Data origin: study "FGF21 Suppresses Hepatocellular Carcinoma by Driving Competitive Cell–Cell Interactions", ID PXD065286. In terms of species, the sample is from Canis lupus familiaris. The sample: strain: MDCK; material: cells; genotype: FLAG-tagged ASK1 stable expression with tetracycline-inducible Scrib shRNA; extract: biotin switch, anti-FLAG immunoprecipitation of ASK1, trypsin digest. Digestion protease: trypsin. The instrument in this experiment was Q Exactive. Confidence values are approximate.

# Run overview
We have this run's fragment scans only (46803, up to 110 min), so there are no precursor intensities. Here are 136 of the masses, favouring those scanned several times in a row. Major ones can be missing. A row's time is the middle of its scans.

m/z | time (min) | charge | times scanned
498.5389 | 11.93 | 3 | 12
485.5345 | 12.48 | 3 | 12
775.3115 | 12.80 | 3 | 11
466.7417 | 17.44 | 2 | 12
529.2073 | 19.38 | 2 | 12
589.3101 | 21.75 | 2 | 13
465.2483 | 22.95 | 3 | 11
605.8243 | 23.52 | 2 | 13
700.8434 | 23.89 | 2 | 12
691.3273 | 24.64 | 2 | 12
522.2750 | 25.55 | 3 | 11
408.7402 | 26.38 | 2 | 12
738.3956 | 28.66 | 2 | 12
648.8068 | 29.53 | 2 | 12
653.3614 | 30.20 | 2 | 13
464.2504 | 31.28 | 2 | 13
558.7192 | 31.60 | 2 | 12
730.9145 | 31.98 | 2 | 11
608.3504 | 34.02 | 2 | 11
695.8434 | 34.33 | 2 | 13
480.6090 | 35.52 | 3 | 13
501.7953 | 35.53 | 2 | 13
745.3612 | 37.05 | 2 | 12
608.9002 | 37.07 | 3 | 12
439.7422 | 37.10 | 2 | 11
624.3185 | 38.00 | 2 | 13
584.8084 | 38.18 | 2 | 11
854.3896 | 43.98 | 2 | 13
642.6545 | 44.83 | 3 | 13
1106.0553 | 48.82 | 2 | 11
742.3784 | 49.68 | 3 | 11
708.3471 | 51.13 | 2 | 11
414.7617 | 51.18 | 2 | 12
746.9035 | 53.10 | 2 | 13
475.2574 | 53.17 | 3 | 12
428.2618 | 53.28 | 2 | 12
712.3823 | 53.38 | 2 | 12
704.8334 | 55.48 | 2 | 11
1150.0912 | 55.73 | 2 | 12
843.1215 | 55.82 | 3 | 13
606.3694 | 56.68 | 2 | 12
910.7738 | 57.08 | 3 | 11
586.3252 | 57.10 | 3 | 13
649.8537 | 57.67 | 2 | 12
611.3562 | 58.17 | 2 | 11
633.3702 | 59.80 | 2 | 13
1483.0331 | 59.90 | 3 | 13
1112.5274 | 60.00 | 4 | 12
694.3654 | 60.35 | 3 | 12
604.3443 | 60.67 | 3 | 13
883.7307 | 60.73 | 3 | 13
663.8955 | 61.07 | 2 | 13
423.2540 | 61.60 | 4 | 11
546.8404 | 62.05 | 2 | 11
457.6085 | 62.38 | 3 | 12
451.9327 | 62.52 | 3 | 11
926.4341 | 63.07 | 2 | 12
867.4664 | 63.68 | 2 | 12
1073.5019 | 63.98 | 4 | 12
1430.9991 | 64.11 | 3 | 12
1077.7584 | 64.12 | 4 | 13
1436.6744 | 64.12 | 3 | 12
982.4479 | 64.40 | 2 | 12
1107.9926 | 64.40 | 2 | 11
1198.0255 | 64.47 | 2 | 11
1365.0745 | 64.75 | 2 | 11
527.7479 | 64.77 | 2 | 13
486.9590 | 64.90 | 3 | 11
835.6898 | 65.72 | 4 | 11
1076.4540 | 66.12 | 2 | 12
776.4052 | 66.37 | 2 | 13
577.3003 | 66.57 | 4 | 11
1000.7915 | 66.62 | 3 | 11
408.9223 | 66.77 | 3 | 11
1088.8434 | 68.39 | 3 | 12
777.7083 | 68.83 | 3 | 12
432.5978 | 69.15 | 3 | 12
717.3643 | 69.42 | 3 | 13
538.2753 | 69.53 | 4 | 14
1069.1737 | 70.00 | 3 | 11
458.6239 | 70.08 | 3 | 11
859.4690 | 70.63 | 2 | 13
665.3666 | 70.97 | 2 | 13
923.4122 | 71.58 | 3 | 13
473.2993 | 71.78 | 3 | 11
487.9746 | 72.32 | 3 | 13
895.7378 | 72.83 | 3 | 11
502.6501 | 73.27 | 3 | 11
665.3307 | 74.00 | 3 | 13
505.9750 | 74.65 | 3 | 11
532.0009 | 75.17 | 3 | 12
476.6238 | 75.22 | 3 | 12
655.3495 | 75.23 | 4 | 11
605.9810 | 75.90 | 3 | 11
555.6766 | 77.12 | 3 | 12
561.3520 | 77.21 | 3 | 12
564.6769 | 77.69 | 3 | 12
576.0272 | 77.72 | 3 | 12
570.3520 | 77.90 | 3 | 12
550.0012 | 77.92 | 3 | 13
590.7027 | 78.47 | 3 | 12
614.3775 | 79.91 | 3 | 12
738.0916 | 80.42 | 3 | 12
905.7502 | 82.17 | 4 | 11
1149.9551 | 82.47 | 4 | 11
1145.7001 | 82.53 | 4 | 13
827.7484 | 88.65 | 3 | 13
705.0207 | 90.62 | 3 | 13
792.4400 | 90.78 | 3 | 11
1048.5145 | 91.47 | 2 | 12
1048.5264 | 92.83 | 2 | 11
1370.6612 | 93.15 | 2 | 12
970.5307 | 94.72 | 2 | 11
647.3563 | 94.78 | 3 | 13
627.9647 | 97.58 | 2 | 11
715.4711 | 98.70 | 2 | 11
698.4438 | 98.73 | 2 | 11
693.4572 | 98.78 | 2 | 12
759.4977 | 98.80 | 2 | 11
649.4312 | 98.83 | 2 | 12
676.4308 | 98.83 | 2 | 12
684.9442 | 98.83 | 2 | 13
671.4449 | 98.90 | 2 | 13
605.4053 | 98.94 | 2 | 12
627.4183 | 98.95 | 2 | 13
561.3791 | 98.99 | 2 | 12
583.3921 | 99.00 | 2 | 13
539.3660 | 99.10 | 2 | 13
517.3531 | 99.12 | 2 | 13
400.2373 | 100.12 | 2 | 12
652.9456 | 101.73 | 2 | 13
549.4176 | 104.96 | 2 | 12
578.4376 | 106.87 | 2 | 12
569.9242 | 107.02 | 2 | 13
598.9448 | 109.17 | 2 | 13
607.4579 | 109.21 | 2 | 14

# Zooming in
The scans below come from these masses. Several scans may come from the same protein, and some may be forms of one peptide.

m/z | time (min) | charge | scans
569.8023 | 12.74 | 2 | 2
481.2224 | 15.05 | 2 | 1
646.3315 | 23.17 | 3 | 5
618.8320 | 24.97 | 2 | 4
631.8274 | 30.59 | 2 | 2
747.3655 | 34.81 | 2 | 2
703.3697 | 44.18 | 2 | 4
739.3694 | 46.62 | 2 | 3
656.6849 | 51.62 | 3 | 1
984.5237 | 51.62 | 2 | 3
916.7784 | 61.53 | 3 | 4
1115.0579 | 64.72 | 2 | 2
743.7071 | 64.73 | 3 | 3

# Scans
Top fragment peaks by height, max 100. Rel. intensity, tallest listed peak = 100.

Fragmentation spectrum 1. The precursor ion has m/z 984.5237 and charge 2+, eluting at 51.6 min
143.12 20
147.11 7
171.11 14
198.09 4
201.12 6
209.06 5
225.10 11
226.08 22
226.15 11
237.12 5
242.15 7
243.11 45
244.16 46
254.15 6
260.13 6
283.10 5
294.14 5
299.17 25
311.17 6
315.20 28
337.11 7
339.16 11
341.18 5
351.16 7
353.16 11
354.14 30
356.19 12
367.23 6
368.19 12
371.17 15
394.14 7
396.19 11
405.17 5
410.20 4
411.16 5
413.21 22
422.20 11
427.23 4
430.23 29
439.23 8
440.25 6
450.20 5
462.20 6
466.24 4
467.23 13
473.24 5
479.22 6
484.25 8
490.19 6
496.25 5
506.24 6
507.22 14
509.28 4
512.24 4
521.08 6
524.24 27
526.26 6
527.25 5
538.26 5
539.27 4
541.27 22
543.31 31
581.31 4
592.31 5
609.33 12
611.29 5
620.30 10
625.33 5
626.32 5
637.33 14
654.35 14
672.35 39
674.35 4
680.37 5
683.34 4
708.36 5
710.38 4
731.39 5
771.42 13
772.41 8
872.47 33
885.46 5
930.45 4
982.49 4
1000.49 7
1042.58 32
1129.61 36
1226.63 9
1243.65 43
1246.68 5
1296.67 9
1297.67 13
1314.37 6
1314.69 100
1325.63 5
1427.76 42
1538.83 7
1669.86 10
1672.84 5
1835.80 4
Suggested sequence: GLQNQIANSGLTVELDAPK
Confidence: very strong
From: IF rod domain-containing protein (A0A8C0TP15)
What each peak is: 143.12 [a2], 147.11 [y1], 171.11 [b2], 201.12 [int(TV)], 226.15 [y2-18], 242.15 [int(LQ)], 243.11 [int(QN)], 244.16 [y2], 299.17 [b3], 315.20 [y3], 356.19 [int(LQN)], 371.17 [int(QNQ)], 396.19 [b4-17], 413.21 [b4], 427.23 [int(NQIA)], 430.23 [y4], 484.25 [int(LQNQ)], 524.24 [b5-17], 541.27 [b5], 543.31 [y5], 637.33 [b6-17], 654.35 [b6], 672.35 [y6], 708.36 [b7-17], 771.42 [y7], 872.47 [y8], 1042.58 [y10], 1129.61 [y11], 1226.63 [y12-17], 1243.65 [y12], 1296.67 [b13], 1297.67 [y13-17], 1314.69 [y13], 1427.76 [y14], 1538.83 [b15], 1669.86 [y16]

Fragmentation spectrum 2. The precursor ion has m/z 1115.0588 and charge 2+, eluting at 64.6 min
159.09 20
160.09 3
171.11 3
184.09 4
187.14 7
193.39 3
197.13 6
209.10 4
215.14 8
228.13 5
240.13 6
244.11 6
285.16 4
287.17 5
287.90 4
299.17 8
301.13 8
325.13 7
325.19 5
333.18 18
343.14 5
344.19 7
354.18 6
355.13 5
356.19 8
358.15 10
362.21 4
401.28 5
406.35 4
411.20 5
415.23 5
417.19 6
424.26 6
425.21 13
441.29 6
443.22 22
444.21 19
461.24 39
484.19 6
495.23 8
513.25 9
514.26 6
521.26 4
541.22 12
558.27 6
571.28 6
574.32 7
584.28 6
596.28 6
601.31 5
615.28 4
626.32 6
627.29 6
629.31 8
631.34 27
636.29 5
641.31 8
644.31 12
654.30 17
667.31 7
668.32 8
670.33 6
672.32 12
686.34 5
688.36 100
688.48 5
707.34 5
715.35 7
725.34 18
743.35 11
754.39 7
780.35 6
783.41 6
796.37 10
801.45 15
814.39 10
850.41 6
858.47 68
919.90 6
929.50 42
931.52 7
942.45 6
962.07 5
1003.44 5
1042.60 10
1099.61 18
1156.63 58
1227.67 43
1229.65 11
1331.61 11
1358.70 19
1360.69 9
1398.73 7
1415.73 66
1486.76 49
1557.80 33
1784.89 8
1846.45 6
Suggested sequence: GGWGSGGLAAGMAGGLAGIGGIQGEK
Confidence: very strong
From: IF rod domain-containing protein (A0A8C0TP15)
What each peak is: 159.09 [immonium W], 160.09 [immonium W isotope], 171.11 [int(GL)], 228.13 [int(GGL)], 244.11 [int(GW)], 299.17 [int(GIQ)], 301.13 [b3], 333.18 [y3], 356.19 [int(GGIQ)], 358.15 [b4], 443.22 [y4-18], 444.21 [y4-17], 461.24 [y4], 484.19 [b6-18], 541.22 [b7-18], 574.32 [y5], 631.34 [y6], 644.31 [a8], 654.30 [b8-18], 672.32 [b8], 688.36 [y7], 715.35 [a9], 725.34 [b9-18], 743.35 [b9], 796.37 [b10-18], 801.45 [y8], 814.39 [b10], 858.47 [y9], 929.50 [y10], 1042.60 [y11], 1099.61 [y12], 1156.63 [y13], 1227.67 [y14], 1358.70 [y15], 1398.73 [y16-17], 1415.73 [y16], 1486.76 [y17], 1557.80 [y18]

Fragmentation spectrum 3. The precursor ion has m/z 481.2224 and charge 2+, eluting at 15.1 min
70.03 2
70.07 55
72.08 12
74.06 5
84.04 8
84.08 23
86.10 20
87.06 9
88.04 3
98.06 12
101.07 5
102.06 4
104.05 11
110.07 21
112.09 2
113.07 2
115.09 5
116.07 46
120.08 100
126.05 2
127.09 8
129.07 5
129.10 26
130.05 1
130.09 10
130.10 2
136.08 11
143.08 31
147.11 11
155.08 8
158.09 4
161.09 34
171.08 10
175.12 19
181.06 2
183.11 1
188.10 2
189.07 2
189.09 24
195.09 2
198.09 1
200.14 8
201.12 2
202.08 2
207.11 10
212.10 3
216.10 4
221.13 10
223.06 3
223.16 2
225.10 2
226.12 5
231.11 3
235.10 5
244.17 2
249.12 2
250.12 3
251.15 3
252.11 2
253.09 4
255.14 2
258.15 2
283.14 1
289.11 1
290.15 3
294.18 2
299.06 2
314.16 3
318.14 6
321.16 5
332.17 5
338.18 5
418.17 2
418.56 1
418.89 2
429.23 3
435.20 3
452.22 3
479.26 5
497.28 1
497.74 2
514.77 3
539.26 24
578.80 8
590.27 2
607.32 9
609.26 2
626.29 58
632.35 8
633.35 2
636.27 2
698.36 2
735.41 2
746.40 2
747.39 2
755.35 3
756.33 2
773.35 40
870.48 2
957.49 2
Suggested sequence: STFSSNYR
Confidence: very strong
From: IF rod domain-containing protein (A0A8C0TP15)
What each peak is: 74.06 [immonium T], 87.06 [immonium N], 112.09 [immonium R-17], 120.08 [immonium F], 136.08 [immonium Y], 158.09 [y1-17], 161.09 [a2], 171.08 [b2-18], 175.12 [y1], 189.09 [b2], 202.08 [int(SN)], 221.13 [int(TF-28)], 231.11 [int(TF-18)], 249.12 [int(TF)], 289.11 [int(SSN)], 318.14 [b3-18], 321.16 [y2-17], 338.18 [y2], 435.20 [y3-17], 452.22 [y3], 539.26 [y4], 609.26 [y5-17], 626.29 [y5], 755.35 [y6-18], 756.33 [y6-17], 773.35 [y6]

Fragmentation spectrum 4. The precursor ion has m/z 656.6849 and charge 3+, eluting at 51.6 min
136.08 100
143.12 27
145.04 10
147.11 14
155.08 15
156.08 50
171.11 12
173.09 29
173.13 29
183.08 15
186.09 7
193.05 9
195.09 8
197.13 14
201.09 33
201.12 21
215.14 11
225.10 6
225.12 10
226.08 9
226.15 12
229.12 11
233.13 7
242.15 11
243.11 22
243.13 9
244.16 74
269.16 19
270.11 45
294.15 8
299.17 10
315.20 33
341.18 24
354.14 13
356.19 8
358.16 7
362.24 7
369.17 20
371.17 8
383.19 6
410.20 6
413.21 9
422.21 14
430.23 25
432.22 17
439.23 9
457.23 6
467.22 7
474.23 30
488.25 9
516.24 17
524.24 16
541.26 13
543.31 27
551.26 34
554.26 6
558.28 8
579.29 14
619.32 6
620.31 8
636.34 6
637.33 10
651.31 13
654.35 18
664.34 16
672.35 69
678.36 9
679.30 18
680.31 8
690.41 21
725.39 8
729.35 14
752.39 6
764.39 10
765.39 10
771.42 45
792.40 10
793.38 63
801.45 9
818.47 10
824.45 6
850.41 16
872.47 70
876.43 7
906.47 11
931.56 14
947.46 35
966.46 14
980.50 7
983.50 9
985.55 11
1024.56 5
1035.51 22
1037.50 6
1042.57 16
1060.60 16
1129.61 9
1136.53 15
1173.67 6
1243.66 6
Same neutral mass as scan 1, in a different charge state and at about the same time. Shared peaks include that scan's y4, y5, y6, y7, y8, y10, y11 and y12.
Suggested sequence: GLQNQIANSGLTVELDAPK
Confidence: very strong
From: IF rod domain-containing protein (A0A8C0TP15)
What each peak is: 143.12 [a2], 147.11 [y1], 171.11 [b2], 226.15 [y2-18], 244.16 [y2], 299.17 [b3], 315.20 [y3], 356.19 [int(LQN)], 358.16 [int(ELD)], 371.17 [int(QNQ)], 413.21 [b4], 430.23 [y4], 457.23 [int(VELD)], 524.24 [b5-17], 543.31 [y5], 636.34 [b6-18], 637.33 [b6-17], 654.35 [b6], 672.35 [y6], 725.39 [b7], 771.42 [y7], 872.47 [y8], 966.46 [b10-17], 985.55 [y9], 1024.56 [y10-18], 1042.57 [y10], 1129.61 [y11], 1243.66 [y12]
Probably mixed in: HGVQELEIELQSQLSKK [z=3] - 195.09 [b2], 294.15 [b3], 362.24 [y3], 551.26 [b5], 664.34 [b6], 690.41 [y6], 793.38 [b7], 818.47 [y7], 906.47 [b8], 931.56 [y8], 1035.51 [b9], 1060.60 [y9]

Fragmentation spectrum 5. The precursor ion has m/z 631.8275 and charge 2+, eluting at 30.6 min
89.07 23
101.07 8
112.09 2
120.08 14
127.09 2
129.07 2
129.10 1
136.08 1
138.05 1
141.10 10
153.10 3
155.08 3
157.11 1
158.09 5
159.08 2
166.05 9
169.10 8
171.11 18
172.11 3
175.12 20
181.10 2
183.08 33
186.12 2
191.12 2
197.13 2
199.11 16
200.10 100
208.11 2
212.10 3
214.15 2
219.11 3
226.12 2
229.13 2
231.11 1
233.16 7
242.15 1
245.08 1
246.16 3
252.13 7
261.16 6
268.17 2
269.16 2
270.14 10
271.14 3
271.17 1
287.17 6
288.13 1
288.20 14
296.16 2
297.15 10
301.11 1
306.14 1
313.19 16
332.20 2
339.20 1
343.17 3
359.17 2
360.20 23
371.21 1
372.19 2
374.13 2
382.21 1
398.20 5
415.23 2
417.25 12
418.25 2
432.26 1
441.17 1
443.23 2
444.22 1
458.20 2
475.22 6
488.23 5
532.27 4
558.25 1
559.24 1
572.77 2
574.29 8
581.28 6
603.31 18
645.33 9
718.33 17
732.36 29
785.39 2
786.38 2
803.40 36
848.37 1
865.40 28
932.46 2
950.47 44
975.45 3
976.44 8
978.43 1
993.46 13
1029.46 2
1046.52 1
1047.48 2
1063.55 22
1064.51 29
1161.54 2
Suggested sequence: AQIFASAVDNAR
Confidence: very strong
From: IF rod domain-containing protein (A0A8C0TP15)
What each peak is: 101.07 [immonium Q], 112.09 [immonium R-17], 120.08 [immonium F], 157.11 [y1-18], 158.09 [y1-17], 159.08 [int(AS)], 171.11 [int(AV)], 172.11 [a2], 175.12 [y1], 183.08 [b2-17], 191.12 [int(FA-28)], 200.10 [b2], 214.15 [int(QI-28)], 219.11 [int(FA)], 229.13 [y2-17], 233.16 [int(IF-28)], 242.15 [int(QI)], 246.16 [y2], 261.16 [int(IF)], 288.13 [int(FAS-18)], 296.16 [b3-17], 301.11 [int(DNA)], 306.14 [int(FAS)], 313.19 [b3], 332.20 [int(IFA)], 343.17 [y3-17], 360.20 [y3], 443.23 [b4-17], 458.20 [y4-17], 475.22 [y4], 574.29 [y5], 645.33 [y6], 732.36 [y7], 785.39 [y8-18], 786.38 [y8-17], 803.40 [y8], 932.46 [y9-18], 950.47 [y9], 1046.52 [y10-17], 1063.55 [y10]

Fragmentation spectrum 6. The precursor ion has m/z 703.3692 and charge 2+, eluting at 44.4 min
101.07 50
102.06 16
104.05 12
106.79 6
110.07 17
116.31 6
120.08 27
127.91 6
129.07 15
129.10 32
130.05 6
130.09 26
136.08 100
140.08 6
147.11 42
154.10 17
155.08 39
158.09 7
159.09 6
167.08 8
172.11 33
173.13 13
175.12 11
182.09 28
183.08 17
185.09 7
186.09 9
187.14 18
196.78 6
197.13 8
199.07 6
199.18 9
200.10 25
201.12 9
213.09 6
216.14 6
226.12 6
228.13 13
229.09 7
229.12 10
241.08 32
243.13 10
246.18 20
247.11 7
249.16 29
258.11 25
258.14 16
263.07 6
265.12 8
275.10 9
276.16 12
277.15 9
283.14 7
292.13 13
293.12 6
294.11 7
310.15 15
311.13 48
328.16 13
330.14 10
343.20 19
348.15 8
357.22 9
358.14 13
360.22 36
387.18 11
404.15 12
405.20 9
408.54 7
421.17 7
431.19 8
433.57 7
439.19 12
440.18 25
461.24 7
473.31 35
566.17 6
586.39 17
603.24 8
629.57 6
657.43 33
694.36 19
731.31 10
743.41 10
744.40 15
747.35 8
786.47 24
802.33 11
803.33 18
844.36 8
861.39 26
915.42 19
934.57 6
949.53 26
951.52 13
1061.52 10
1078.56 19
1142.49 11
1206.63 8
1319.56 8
Suggested sequence: QAQEYEALLNVK
Confidence: very strong
From: IF rod domain-containing protein (A0A8C0TP15)
What each peak is: 101.07 [a1], 102.06 [immonium E], 129.10 [y1-18], 130.09 [y1-17], 136.08 [immonium Y], 147.11 [y1], 172.11 [a2], 182.09 [b2-18], 183.08 [b2-17], 200.10 [b2], 228.13 [int(LN)], 246.18 [y2], 258.11 [int(QE)], 310.15 [b3-18], 311.13 [b3-17], 328.16 [b3], 343.20 [y3-17], 360.22 [y3], 421.17 [int(QEY)], 439.19 [b4-18], 440.18 [b4-17], 473.31 [y4], 586.39 [y5], 603.24 [b5-17], 657.43 [y6], 694.36 [precursor-18(2+)], 731.31 [b6-18], 786.47 [y7], 802.33 [b7-18], 803.33 [b7-17], 915.42 [b8-18], 949.53 [y8], 1078.56 [y9], 1206.63 [y10]

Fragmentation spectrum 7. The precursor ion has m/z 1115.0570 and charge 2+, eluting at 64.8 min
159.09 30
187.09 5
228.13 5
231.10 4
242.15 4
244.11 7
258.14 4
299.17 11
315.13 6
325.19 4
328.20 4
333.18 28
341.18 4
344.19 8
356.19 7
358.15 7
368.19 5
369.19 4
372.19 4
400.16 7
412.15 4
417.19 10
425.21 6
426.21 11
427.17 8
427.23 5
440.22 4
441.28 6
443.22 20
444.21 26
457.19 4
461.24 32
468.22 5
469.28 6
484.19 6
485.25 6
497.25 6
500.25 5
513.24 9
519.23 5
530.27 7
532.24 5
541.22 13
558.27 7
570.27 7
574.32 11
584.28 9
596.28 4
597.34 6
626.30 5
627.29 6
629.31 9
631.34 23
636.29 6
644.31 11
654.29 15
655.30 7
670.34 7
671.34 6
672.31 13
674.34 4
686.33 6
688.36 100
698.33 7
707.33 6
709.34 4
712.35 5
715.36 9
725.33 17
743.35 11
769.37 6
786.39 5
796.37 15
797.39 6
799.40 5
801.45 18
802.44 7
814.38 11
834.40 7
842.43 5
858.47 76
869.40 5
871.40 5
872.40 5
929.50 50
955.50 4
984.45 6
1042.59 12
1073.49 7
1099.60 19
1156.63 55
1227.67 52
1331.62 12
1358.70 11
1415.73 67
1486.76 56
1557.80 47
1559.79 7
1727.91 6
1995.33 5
The same precursor as scan 2 and at about the same time. The peaks in common include scan 2's y11, y12, y13, y14, y15, y16, y17 and y18.
Suggested sequence: GGWGSGGLAAGMAGGLAGIGGIQGEK
Confidence: very strong
From: IF rod domain-containing protein (A0A8C0TP15)
What each peak is: 159.09 [immonium W], 228.13 [int(GGL)], 242.15 [int(IQ)], 244.11 [int(GW)], 258.14 [y2-18], 299.17 [int(GIQ)], 315.13 [int(QGE)], 333.18 [y3], 356.19 [int(GGIQ)], 358.15 [b4], 427.17 [b5-18], 443.22 [y4-18], 444.21 [y4-17], 461.24 [y4], 484.19 [b6-18], 541.22 [b7-18], 574.32 [y5], 631.34 [y6], 644.31 [a8], 670.34 [y7-18], 671.34 [y7-17], 672.31 [b8], 688.36 [y7], 725.33 [b9-18], 743.35 [b9], 786.39 [a10], 796.37 [b10-18], 801.45 [y8], 814.38 [b10], 858.47 [y9], 871.40 [b11], 872.40 [b11 isotope], 929.50 [y10], 984.45 [b12-18], 1042.59 [y11], 1073.49 [b13], 1099.60 [y12], 1156.63 [y13], 1227.67 [y14], 1358.70 [y15], 1415.73 [y16], 1486.76 [y17], 1557.80 [y18], 1727.91 [y20]

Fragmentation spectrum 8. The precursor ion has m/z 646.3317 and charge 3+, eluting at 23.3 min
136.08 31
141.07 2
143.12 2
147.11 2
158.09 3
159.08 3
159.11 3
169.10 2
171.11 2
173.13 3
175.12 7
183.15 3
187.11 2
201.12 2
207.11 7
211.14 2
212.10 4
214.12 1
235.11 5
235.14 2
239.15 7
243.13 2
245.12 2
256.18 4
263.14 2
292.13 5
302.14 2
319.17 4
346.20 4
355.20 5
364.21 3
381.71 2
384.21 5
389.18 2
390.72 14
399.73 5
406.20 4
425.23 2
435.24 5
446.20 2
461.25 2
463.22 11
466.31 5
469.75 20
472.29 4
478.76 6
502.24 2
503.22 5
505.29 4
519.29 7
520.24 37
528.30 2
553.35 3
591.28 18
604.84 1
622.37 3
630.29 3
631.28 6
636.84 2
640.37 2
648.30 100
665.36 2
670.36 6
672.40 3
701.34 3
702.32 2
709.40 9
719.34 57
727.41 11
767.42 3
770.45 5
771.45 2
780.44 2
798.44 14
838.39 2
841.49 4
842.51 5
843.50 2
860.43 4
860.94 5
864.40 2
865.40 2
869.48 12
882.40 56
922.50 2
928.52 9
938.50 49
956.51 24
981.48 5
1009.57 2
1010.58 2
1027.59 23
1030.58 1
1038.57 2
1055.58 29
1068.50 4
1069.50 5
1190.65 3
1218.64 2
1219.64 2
Suggested sequence: VRPISSSAASVYAGAGGSGSR
Confidence: very strong
From: IF rod domain-containing protein (A0A8C0TP15)
What each peak is: 136.08 [immonium Y], 141.07 [int(SA-18)], 158.09 [y1-17], 159.08 [int(SA)], 159.11 [int(SV-28)], 169.10 [int(SV-18)], 173.13 [int(IS-28)], 175.12 [y1], 183.15 [int(PI-28)], 187.11 [int(SV)], 201.12 [int(IS)], 207.11 [int(YA-28)], 211.14 [int(PI)], 235.11 [int(YA)], 235.14 [int(VY-28)], 239.15 [b2-17], 245.12 [y2-17], 256.18 [b2], 263.14 [int(VY)], 292.13 [int(YAG)], 302.14 [y3-17], 319.17 [y3], 355.20 [b7-18(2+)], 364.21 [b7(2+)], 389.18 [y4-17], 390.72 [b8-18(2+)], 399.73 [b8(2+)], 406.20 [y4], 435.24 [b9(2+)], 446.20 [y5-17], 463.22 [y5], 466.31 [b4], 469.75 [b10-18(2+)], 478.76 [b10(2+)], 502.24 [y6-18], 503.22 [y6-17], 519.29 [b11-18(2+)], 520.24 [y6], 528.30 [b11(2+)], 591.28 [y7], 622.37 [b6-18], 630.29 [y8-18], 631.28 [y8-17], 640.37 [b6], 648.30 [y8], 701.34 [y9-18], 702.32 [y9-17], 709.40 [b7-18], 719.34 [y9], 727.41 [b7], 770.45 [a8], 780.44 [b8-18], 798.44 [b8], 869.48 [b9], 882.40 [y10], 928.52 [a10], 938.50 [b10-18], 956.51 [b10], 981.48 [y11], 1027.59 [a11], 1055.58 [b11], 1068.50 [y12], 1069.50 [y12 isotope], 1190.65 [a12], 1218.64 [b12], 1219.64 [b12 isotope]

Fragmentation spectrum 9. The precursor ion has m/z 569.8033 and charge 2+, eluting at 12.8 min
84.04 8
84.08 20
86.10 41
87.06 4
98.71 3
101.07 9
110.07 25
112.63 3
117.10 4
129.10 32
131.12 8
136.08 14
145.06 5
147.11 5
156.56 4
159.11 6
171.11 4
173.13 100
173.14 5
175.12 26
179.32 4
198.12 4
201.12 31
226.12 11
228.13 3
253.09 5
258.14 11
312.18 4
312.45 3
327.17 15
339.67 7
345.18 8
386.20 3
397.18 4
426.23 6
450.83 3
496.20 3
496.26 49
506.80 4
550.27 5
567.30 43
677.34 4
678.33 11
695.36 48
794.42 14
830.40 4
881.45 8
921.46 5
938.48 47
Suggested sequence: SLGSVQAPSHR
Confidence: very strong
From: IF rod domain-containing protein (A0A8C0TP15)
What each peak is: 84.04 [immonium Q-17], 86.10 [immonium L/I], 101.07 [immonium Q], 110.07 [immonium H], 145.06 [int(GS)], 171.11 [int(LG)], 173.13 [a2], 175.12 [y1], 201.12 [b2], 228.13 [int(VQ)], 258.14 [b3], 312.18 [y2], 327.17 [b4-18], 345.18 [b4], 386.20 [int(SVQA)], 426.23 [b5-18], 496.26 [y4], 550.27 [y5-17], 567.30 [y5], 678.33 [y6-17], 695.36 [y6], 794.42 [y7], 881.45 [y8], 921.46 [y9-17], 938.48 [y9]

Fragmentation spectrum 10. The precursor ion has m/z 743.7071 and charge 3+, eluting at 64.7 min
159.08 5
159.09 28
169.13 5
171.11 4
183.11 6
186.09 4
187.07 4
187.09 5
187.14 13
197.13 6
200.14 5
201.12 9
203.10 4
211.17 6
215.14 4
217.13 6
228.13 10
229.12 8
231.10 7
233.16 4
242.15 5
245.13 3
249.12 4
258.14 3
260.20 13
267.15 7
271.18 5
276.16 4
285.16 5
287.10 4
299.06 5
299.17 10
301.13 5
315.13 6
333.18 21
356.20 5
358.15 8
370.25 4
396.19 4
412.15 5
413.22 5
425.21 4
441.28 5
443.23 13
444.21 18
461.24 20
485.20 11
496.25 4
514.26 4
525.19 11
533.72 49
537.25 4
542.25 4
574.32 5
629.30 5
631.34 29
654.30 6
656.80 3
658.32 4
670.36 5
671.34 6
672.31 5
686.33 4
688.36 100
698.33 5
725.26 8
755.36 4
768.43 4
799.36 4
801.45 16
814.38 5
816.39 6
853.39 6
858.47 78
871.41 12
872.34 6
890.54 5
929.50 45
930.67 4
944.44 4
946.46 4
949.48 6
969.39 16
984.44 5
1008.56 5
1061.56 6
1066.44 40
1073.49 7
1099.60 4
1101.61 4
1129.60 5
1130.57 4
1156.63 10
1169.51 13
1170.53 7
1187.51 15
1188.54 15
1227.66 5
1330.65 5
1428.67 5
The same neutral mass as scan 7, in a different charge state and at about the same time. Shared peaks include scan 7's y6, y7, y8, y9, y10, y12, y13 and y14.
Suggested sequence: GGWGSGGLAAGMAGGLAGIGGIQGEK
Confidence: very strong
From: IF rod domain-containing protein (A0A8C0TP15)
What each peak is: 159.09 [immonium W], 171.11 [int(GL)], 186.09 [int(QG)], 187.07 [int(GE)], 228.13 [int(GGL)], 242.15 [int(IQ)], 258.14 [y2-18], 276.16 [y2], 285.16 [int(GIGG)], 299.17 [int(GIQ)], 301.13 [b3], 315.13 [int(QGE)], 333.18 [y3], 356.20 [int(GGIQ)], 358.15 [b4], 443.23 [y4-18], 444.21 [y4-17], 461.24 [y4], 574.32 [y5], 631.34 [y6], 654.30 [b8-18], 670.36 [y7-18], 671.34 [y7-17], 672.31 [b8], 688.36 [y7], 801.45 [y8], 814.38 [b10], 853.39 [b11-18], 858.47 [y9], 871.41 [b11], 929.50 [y10], 984.44 [b12-18], 1073.49 [b13], 1099.60 [y12], 1156.63 [y13], 1169.51 [b15-18], 1187.51 [b15], 1227.66 [y14], 1428.67 [b18]

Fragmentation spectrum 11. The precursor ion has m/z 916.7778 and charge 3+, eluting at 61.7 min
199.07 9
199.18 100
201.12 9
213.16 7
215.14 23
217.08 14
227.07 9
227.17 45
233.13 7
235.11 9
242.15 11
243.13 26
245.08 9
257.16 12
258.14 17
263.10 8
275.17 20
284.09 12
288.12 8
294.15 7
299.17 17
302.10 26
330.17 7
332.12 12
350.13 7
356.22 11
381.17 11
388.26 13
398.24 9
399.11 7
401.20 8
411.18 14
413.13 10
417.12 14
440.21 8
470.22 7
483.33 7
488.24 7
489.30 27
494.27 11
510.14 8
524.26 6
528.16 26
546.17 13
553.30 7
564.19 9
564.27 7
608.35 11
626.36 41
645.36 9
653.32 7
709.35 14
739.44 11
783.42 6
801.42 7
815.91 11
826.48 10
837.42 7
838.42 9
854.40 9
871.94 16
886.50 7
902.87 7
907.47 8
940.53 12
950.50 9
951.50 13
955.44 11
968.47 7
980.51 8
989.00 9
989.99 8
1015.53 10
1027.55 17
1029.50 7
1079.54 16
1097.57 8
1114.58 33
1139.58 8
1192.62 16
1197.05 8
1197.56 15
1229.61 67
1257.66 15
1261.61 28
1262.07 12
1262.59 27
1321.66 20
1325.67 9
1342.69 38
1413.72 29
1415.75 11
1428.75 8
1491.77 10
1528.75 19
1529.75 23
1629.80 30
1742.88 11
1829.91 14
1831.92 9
Suggested sequence: LLEDGEDFSLTDALDSSNSLHTIQK
Confidence: very strong
From: IF rod domain-containing protein (A0A8C0TP15)
What each peak is: 199.07 [int(TD-18)], 199.18 [a2], 201.12 [int(SL)], 215.14 [int(LT)], 217.08 [int(TD)], 227.07 [int(ED-18)], 227.17 [b2], 235.11 [int(FS)], 242.15 [int(IQ)], 243.13 [int(LE)], 245.08 [int(ED)], 257.16 [y2-18], 258.14 [y2-17], 263.10 [int(DF)], 275.17 [y2], 284.09 [int(EDG-18)], 288.12 [int(TDA)], 302.10 [int(EDG)], 332.12 [int(DFS-18)], 350.13 [int(DFS)], 356.22 [b3], 388.26 [y3], 401.20 [int(LTDA)], 417.12 [int(DGED)], 489.30 [y4], 608.35 [y5-18], 626.36 [y5], 739.44 [y6], 826.48 [y7], 871.94 [y16(2+)], 940.53 [y8], 989.00 [y18(2+)], 1027.55 [y9], 1097.57 [y10-17], 1114.58 [y10], 1197.05 [y22(2+)], 1197.56 [y22(2+) isotope], 1229.61 [y11], 1325.67 [y12-17], 1342.69 [y12], 1413.72 [y13], 1528.75 [y14], 1529.75 [y14 isotope], 1629.80 [y15], 1742.88 [y16], 1829.91 [y17]

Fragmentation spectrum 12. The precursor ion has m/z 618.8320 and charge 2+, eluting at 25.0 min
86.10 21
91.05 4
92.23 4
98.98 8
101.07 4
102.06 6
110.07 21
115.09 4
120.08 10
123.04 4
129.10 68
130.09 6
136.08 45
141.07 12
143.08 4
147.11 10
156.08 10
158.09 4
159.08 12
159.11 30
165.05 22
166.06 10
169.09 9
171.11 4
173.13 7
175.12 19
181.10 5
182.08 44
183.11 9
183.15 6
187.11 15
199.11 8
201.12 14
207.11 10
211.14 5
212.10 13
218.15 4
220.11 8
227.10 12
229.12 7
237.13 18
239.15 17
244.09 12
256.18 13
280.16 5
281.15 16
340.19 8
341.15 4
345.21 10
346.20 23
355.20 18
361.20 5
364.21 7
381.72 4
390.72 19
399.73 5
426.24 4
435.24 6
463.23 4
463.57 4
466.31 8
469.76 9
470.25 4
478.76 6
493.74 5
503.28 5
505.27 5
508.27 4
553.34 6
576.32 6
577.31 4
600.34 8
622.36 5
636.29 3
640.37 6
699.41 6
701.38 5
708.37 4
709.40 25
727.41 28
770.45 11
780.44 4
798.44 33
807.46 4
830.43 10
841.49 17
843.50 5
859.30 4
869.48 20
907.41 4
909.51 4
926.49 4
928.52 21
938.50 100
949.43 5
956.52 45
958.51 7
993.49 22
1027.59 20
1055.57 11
Relative to scan 8, this peptide measures about 700.32 Da lighter. Recurring here: scan 8's b7(2+), b8, b8(2+), b9, b9(2+), b10, b10(2+) and b11. Shifted by that mass: scan 8's y10 to 182.08 (y1 here), y11 to 281.15 (y2 here).
Suggested sequence: VRPISSSAASVY
Confidence: very strong
From: IF rod domain-containing protein (A0A8C0TP15)
What each peak is: 86.10 [immonium L/I], 115.09 [int(AA-28)], 136.08 [immonium Y], 141.07 [int(SA-18)], 143.08 [int(AA)], 159.08 [int(SA)], 159.11 [int(SV-28)], 173.13 [int(IS-28)], 182.08 [y1], 183.11 [int(IS-18)], 183.15 [int(PI-28)], 187.11 [int(SV)], 201.12 [int(IS)], 211.14 [int(PI)], 239.15 [b2-17], 256.18 [b2], 281.15 [y2], 355.20 [b7-18(2+)], 364.21 [b7(2+)], 390.72 [b8-18(2+)], 399.73 [b8(2+)], 426.24 [b9-18(2+)], 435.24 [b9(2+)], 466.31 [b4], 469.76 [b10-18(2+)], 470.25 [b10-17(2+)], 478.76 [b10(2+)], 553.34 [b5], 622.36 [b6-18], 640.37 [b6], 699.41 [a7], 709.40 [b7-18], 727.41 [b7], 770.45 [a8], 780.44 [b8-18], 798.44 [b8], 841.49 [a9], 869.48 [b9], 928.52 [a10], 938.50 [b10-18], 956.52 [b10], 1027.59 [a11], 1055.57 [b11]

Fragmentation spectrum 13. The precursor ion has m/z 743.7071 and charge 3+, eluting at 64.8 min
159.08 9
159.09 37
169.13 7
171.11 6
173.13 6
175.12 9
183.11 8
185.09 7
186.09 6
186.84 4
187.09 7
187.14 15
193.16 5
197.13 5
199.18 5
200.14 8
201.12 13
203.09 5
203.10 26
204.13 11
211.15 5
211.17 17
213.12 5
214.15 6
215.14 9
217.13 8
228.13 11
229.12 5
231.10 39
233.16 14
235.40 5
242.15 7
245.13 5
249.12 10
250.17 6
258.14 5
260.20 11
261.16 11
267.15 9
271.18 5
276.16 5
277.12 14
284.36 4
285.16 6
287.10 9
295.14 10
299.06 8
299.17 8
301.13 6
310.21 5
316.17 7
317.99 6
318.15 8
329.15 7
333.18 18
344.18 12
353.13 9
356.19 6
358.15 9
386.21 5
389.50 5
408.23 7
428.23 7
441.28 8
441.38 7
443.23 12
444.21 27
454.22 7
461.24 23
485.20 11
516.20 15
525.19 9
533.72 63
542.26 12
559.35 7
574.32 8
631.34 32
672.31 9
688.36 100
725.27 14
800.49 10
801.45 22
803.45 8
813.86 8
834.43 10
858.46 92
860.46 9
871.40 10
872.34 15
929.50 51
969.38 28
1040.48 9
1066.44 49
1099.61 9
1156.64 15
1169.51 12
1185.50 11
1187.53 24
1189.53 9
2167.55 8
Same precursor as scan 10 and at about the same time. Shared peaks include scan 10's y5, y6, y7, y8, y9, y10, y12 and y13.
Suggested sequence: GGWGSGGLAAGMAGGLAGIGGIQGEK
Confidence: very strong
From: IF rod domain-containing protein (A0A8C0TP15)
What each peak is: 159.09 [immonium W], 186.09 [int(AGG)], 228.13 [int(GGL)], 242.15 [int(GLA)], 258.14 [y2-18], 276.16 [y2], 285.16 [int(GIGG)], 299.17 [int(GIQ)], 301.13 [b3], 333.18 [y3], 356.19 [int(GGIQ)], 358.15 [b4], 443.23 [y4-18], 444.21 [y4-17], 461.24 [y4], 574.32 [y5], 631.34 [y6], 672.31 [b8], 688.36 [y7], 801.45 [y8], 858.46 [y9], 871.40 [b11], 929.50 [y10], 1099.61 [y12], 1156.64 [y13], 1169.51 [b15-18], 1187.53 [b15]

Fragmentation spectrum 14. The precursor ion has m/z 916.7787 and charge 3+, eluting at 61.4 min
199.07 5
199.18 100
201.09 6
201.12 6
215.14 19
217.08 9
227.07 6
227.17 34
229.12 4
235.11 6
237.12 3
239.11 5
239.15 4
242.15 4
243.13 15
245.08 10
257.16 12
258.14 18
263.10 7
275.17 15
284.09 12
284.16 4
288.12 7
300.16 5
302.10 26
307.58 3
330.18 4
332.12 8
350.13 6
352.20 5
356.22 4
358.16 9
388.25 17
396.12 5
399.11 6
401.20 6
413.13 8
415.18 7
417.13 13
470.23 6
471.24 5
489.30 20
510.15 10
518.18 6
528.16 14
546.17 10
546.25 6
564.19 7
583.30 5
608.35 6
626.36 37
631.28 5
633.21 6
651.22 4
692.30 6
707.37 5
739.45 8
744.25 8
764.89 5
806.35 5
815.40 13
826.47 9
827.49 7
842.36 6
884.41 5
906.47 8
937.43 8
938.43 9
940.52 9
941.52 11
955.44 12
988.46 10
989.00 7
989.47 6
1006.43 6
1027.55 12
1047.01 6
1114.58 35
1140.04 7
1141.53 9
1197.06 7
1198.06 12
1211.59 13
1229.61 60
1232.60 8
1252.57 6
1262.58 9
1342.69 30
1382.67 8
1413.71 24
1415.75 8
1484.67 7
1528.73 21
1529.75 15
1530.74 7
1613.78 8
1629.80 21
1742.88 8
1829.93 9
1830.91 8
The same precursor as scan 11 and at about the same time. The peaks in common include that scan's y12, y13, y14, y15, y16, y17, y18(2+) and y22(2+).
Suggested sequence: LLEDGEDFSLTDALDSSNSLHTIQK
Confidence: very strong
From: IF rod domain-containing protein (A0A8C0TP15)
What each peak is: 199.07 [int(TD-18)], 199.18 [a2], 201.12 [int(SL)], 215.14 [int(LT)], 217.08 [int(TD)], 227.07 [int(ED-18)], 227.17 [b2], 229.12 [int(LD)], 235.11 [int(FS)], 239.11 [int(HT)], 242.15 [int(IQ)], 243.13 [int(LE)], 245.08 [int(ED)], 257.16 [y2-18], 258.14 [y2-17], 263.10 [int(DF)], 275.17 [y2], 284.09 [int(EDG-18)], 288.12 [int(TDA)], 300.16 [int(DAL)], 302.10 [int(EDG)], 332.12 [int(DFS-18)], 350.13 [int(DFS)], 352.20 [int(LHT)], 356.22 [b3], 358.16 [int(LED)], 388.25 [y3], 401.20 [int(LTDA)], 415.18 [int(LEDG)], 417.13 [int(DGED)], 471.24 [b4], 489.30 [y4], 608.35 [y5-18], 626.36 [y5], 707.37 [y13(2+)], 739.45 [y6], 764.89 [y14(2+)], 815.40 [y15(2+)], 826.47 [y7], 906.47 [y17-18(2+)], 940.52 [y8], 941.52 [y8 isotope], 989.00 [y18(2+)], 1006.43 [b9], 1027.55 [y9], 1114.58 [y10], 1197.06 [y22(2+)], 1211.59 [y11-18], 1229.61 [y11], 1252.57 [y23-18(2+)], 1342.69 [y12], 1413.71 [y13], 1528.73 [y14], 1629.80 [y15], 1742.88 [y16], 1829.93 [y17]

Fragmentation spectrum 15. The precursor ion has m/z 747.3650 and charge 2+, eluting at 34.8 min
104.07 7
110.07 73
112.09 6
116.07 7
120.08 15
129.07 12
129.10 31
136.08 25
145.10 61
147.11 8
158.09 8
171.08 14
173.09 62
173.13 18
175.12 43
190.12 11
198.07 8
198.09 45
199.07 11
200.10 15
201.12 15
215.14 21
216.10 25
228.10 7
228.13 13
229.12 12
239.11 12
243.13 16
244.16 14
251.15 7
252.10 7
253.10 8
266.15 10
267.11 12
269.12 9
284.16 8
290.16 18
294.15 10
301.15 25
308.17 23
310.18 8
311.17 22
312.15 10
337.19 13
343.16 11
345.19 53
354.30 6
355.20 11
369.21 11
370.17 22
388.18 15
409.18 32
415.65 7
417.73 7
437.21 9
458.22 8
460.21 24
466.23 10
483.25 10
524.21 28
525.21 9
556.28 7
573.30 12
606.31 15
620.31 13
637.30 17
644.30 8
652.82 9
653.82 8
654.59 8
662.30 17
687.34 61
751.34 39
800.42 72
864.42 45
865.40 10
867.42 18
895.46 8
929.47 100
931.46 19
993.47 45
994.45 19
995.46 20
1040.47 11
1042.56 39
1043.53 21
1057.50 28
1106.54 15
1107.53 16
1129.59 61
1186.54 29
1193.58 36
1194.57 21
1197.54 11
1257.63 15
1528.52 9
Suggested sequence: TAQSLEINLDSM(ox)R
Confidence: very strong
From: IF rod domain-containing protein (A0A8C0TP15)
What each peak is: 112.09 [immonium R-17], 145.10 [a2], 158.09 [y1-17], 173.09 [b2], 175.12 [y1], 301.15 [b3], 343.16 [int(NLD)], 345.19 [y3-64], 370.17 [b4-18], 388.18 [b4], 409.18 [y3], 458.22 [int(QSLE)], 460.21 [y4-64], 483.25 [b5-18], 524.21 [y4], 573.30 [y5-64], 637.30 [y5], 687.34 [y6-64], 751.34 [y6], 800.42 [y7-64], 864.42 [y7], 929.47 [y8-64], 993.47 [y8], 1042.56 [y9-64], 1106.54 [y9], 1129.59 [y10-64], 1193.58 [y10]

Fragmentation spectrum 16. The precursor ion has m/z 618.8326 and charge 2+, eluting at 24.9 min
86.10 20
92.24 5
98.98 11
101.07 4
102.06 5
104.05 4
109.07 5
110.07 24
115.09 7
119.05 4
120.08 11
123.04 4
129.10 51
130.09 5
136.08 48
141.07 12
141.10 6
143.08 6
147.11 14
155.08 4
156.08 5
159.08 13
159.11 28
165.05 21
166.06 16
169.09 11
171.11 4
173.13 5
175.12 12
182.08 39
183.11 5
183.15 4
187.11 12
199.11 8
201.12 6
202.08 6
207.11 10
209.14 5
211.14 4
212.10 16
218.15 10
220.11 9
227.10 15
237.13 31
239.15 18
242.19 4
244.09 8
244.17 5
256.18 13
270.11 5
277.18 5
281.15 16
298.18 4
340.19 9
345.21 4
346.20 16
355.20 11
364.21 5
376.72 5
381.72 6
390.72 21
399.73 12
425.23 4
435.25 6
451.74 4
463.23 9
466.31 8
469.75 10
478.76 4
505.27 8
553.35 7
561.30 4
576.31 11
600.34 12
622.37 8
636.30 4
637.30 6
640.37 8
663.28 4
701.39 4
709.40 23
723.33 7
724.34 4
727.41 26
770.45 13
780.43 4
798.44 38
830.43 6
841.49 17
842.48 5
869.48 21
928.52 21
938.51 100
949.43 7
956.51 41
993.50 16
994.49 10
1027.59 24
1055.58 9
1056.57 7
The same precursor as scan 12 and at about the same time. Shared peaks include scan 12's b8(2+), b9, b9(2+), b10, b10(2+), b11, y1 and y2.
Suggested sequence: VRPISSSAASVY
Confidence: very strong
From: IF rod domain-containing protein (A0A8C0TP15)
What each peak is: 86.10 [immonium L/I], 115.09 [int(AA-28)], 136.08 [immonium Y], 141.07 [int(SA-18)], 143.08 [int(AA)], 159.08 [int(SA)], 159.11 [int(SV-28)], 173.13 [int(IS-28)], 182.08 [y1], 183.11 [int(IS-18)], 183.15 [int(PI-28)], 187.11 [int(SV)], 201.12 [int(IS)], 211.14 [int(PI)], 239.15 [b2-17], 256.18 [b2], 281.15 [y2], 298.18 [int(PIS)], 355.20 [b7-18(2+)], 364.21 [b7(2+)], 390.72 [b8-18(2+)], 399.73 [b8(2+)], 435.25 [b9(2+)], 466.31 [b4], 469.75 [b10-18(2+)], 478.76 [b10(2+)], 553.35 [b5], 622.37 [b6-18], 640.37 [b6], 709.40 [b7-18], 727.41 [b7], 770.45 [a8], 780.43 [b8-18], 798.44 [b8], 841.49 [a9], 869.48 [b9], 928.52 [a10], 938.51 [b10-18], 956.51 [b10], 1027.59 [a11], 1055.58 [b11]

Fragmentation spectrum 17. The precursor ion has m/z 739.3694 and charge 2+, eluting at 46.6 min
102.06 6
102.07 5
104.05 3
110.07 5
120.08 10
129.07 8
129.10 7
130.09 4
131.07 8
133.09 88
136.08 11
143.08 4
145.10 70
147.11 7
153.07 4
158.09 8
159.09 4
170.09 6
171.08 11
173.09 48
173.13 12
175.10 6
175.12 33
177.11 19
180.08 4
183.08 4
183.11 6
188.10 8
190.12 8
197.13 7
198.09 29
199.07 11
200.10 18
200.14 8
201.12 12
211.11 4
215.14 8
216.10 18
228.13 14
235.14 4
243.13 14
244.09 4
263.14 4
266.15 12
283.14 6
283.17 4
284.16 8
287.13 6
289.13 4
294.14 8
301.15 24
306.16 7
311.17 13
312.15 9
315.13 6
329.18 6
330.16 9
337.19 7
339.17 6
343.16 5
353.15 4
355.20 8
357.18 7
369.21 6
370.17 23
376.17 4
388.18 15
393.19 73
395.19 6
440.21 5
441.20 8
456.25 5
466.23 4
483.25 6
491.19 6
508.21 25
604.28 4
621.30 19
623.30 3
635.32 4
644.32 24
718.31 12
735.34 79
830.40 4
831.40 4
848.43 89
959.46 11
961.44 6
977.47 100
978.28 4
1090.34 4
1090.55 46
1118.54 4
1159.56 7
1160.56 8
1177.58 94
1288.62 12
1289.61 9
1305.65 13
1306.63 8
Relative to scan 15, the neutral mass is about 15.99 Da lighter. Recurring here: scan 15's b2, b3, b4 and y1. Moved by the same mass: scan 15's y3 to 393.19, y4 to 508.21, y5 to 621.30, y6 to 735.34, y7 to 848.43.
Suggested sequence: TAQSLEINLDSMR
Confidence: very strong
From: IF rod domain-containing protein (A0A8C0TP15)
What each peak is: 102.06 [immonium E], 104.05 [immonium M], 145.10 [a2], 158.09 [y1-17], 173.09 [b2], 173.13 [int(SL-28)], 175.12 [y1], 183.11 [int(SL-18)], 188.10 [int(QS-28)], 198.09 [int(QS-18)], 200.10 [int(AQ)], 200.14 [int(IN-28)], 201.12 [int(SL)], 215.14 [int(LE-28)], 216.10 [int(QS)], 228.13 [int(IN)], 243.13 [int(LE)], 283.14 [b3-18], 287.13 [int(AQS)], 289.13 [y2-17], 301.15 [b3], 306.16 [y2], 311.17 [int(QSL-18)], 329.18 [int(QSL)], 330.16 [int(SLE)], 339.17 [int(EIN-18)], 343.16 [int(NLD)], 357.18 [int(EIN)], 370.17 [b4-18], 376.17 [y3-17], 388.18 [b4], 393.19 [y3], 456.25 [int(INLD)], 483.25 [b5-18], 491.19 [y4-17], 508.21 [y4], 604.28 [y5-17], 621.30 [y5], 644.32 [y11-18(2+)], 718.31 [y6-17], 735.34 [y6], 831.40 [y7-17], 848.43 [y7], 959.46 [y8-18], 977.47 [y8], 1090.55 [y9], 1160.56 [y10-17], 1177.58 [y10], 1288.62 [y11-17], 1305.65 [y11]

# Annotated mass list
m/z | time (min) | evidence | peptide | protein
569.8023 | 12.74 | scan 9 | SLGSVQAPSHR | IF rod domain-containing protein (A0A8C0TP15)
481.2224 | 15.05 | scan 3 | STFSSNYR | IF rod domain-containing protein (A0A8C0TP15)
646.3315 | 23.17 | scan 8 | VRPISSSAASVYAGAGGSGSR | IF rod domain-containing protein (A0A8C0TP15)
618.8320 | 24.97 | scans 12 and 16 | VRPISSSAASVY | IF rod domain-containing protein (A0A8C0TP15)
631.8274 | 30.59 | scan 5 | AQIFASAVDNAR | IF rod domain-containing protein (A0A8C0TP15)
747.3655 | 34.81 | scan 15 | TAQSLEINLDSM(ox)R | IF rod domain-containing protein (A0A8C0TP15)
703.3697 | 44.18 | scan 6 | QAQEYEALLNVK | IF rod domain-containing protein (A0A8C0TP15)
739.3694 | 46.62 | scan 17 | TAQSLEINLDSMR | IF rod domain-containing protein (A0A8C0TP15)
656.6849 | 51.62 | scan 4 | GLQNQIANSGLTVELDAPK | IF rod domain-containing protein (A0A8C0TP15)
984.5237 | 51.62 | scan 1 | GLQNQIANSGLTVELDAPK | IF rod domain-containing protein (A0A8C0TP15)
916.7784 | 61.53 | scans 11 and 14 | LLEDGEDFSLTDALDSSNSLHTIQK | IF rod domain-containing protein (A0A8C0TP15)
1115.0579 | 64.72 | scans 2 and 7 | GGWGSGGLAAGMAGGLAGIGGIQGEK | IF rod domain-containing protein (A0A8C0TP15)
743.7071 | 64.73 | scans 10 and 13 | GGWGSGGLAAGMAGGLAGIGGIQGEK | IF rod domain-containing protein (A0A8C0TP15)

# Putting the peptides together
- Scans 1, 2, 3, 4, 5, 6, 7, 8, 9, 10, 11, 12, 13, 14, 15, 16 and 17: 10 peptides of IF rod domain-containing protein (A0A8C0TP15). These scans cover residues 7-46, 57-82, 139-150, 253-271, 332-344, 389-400 and 413-437 of its 460 residues.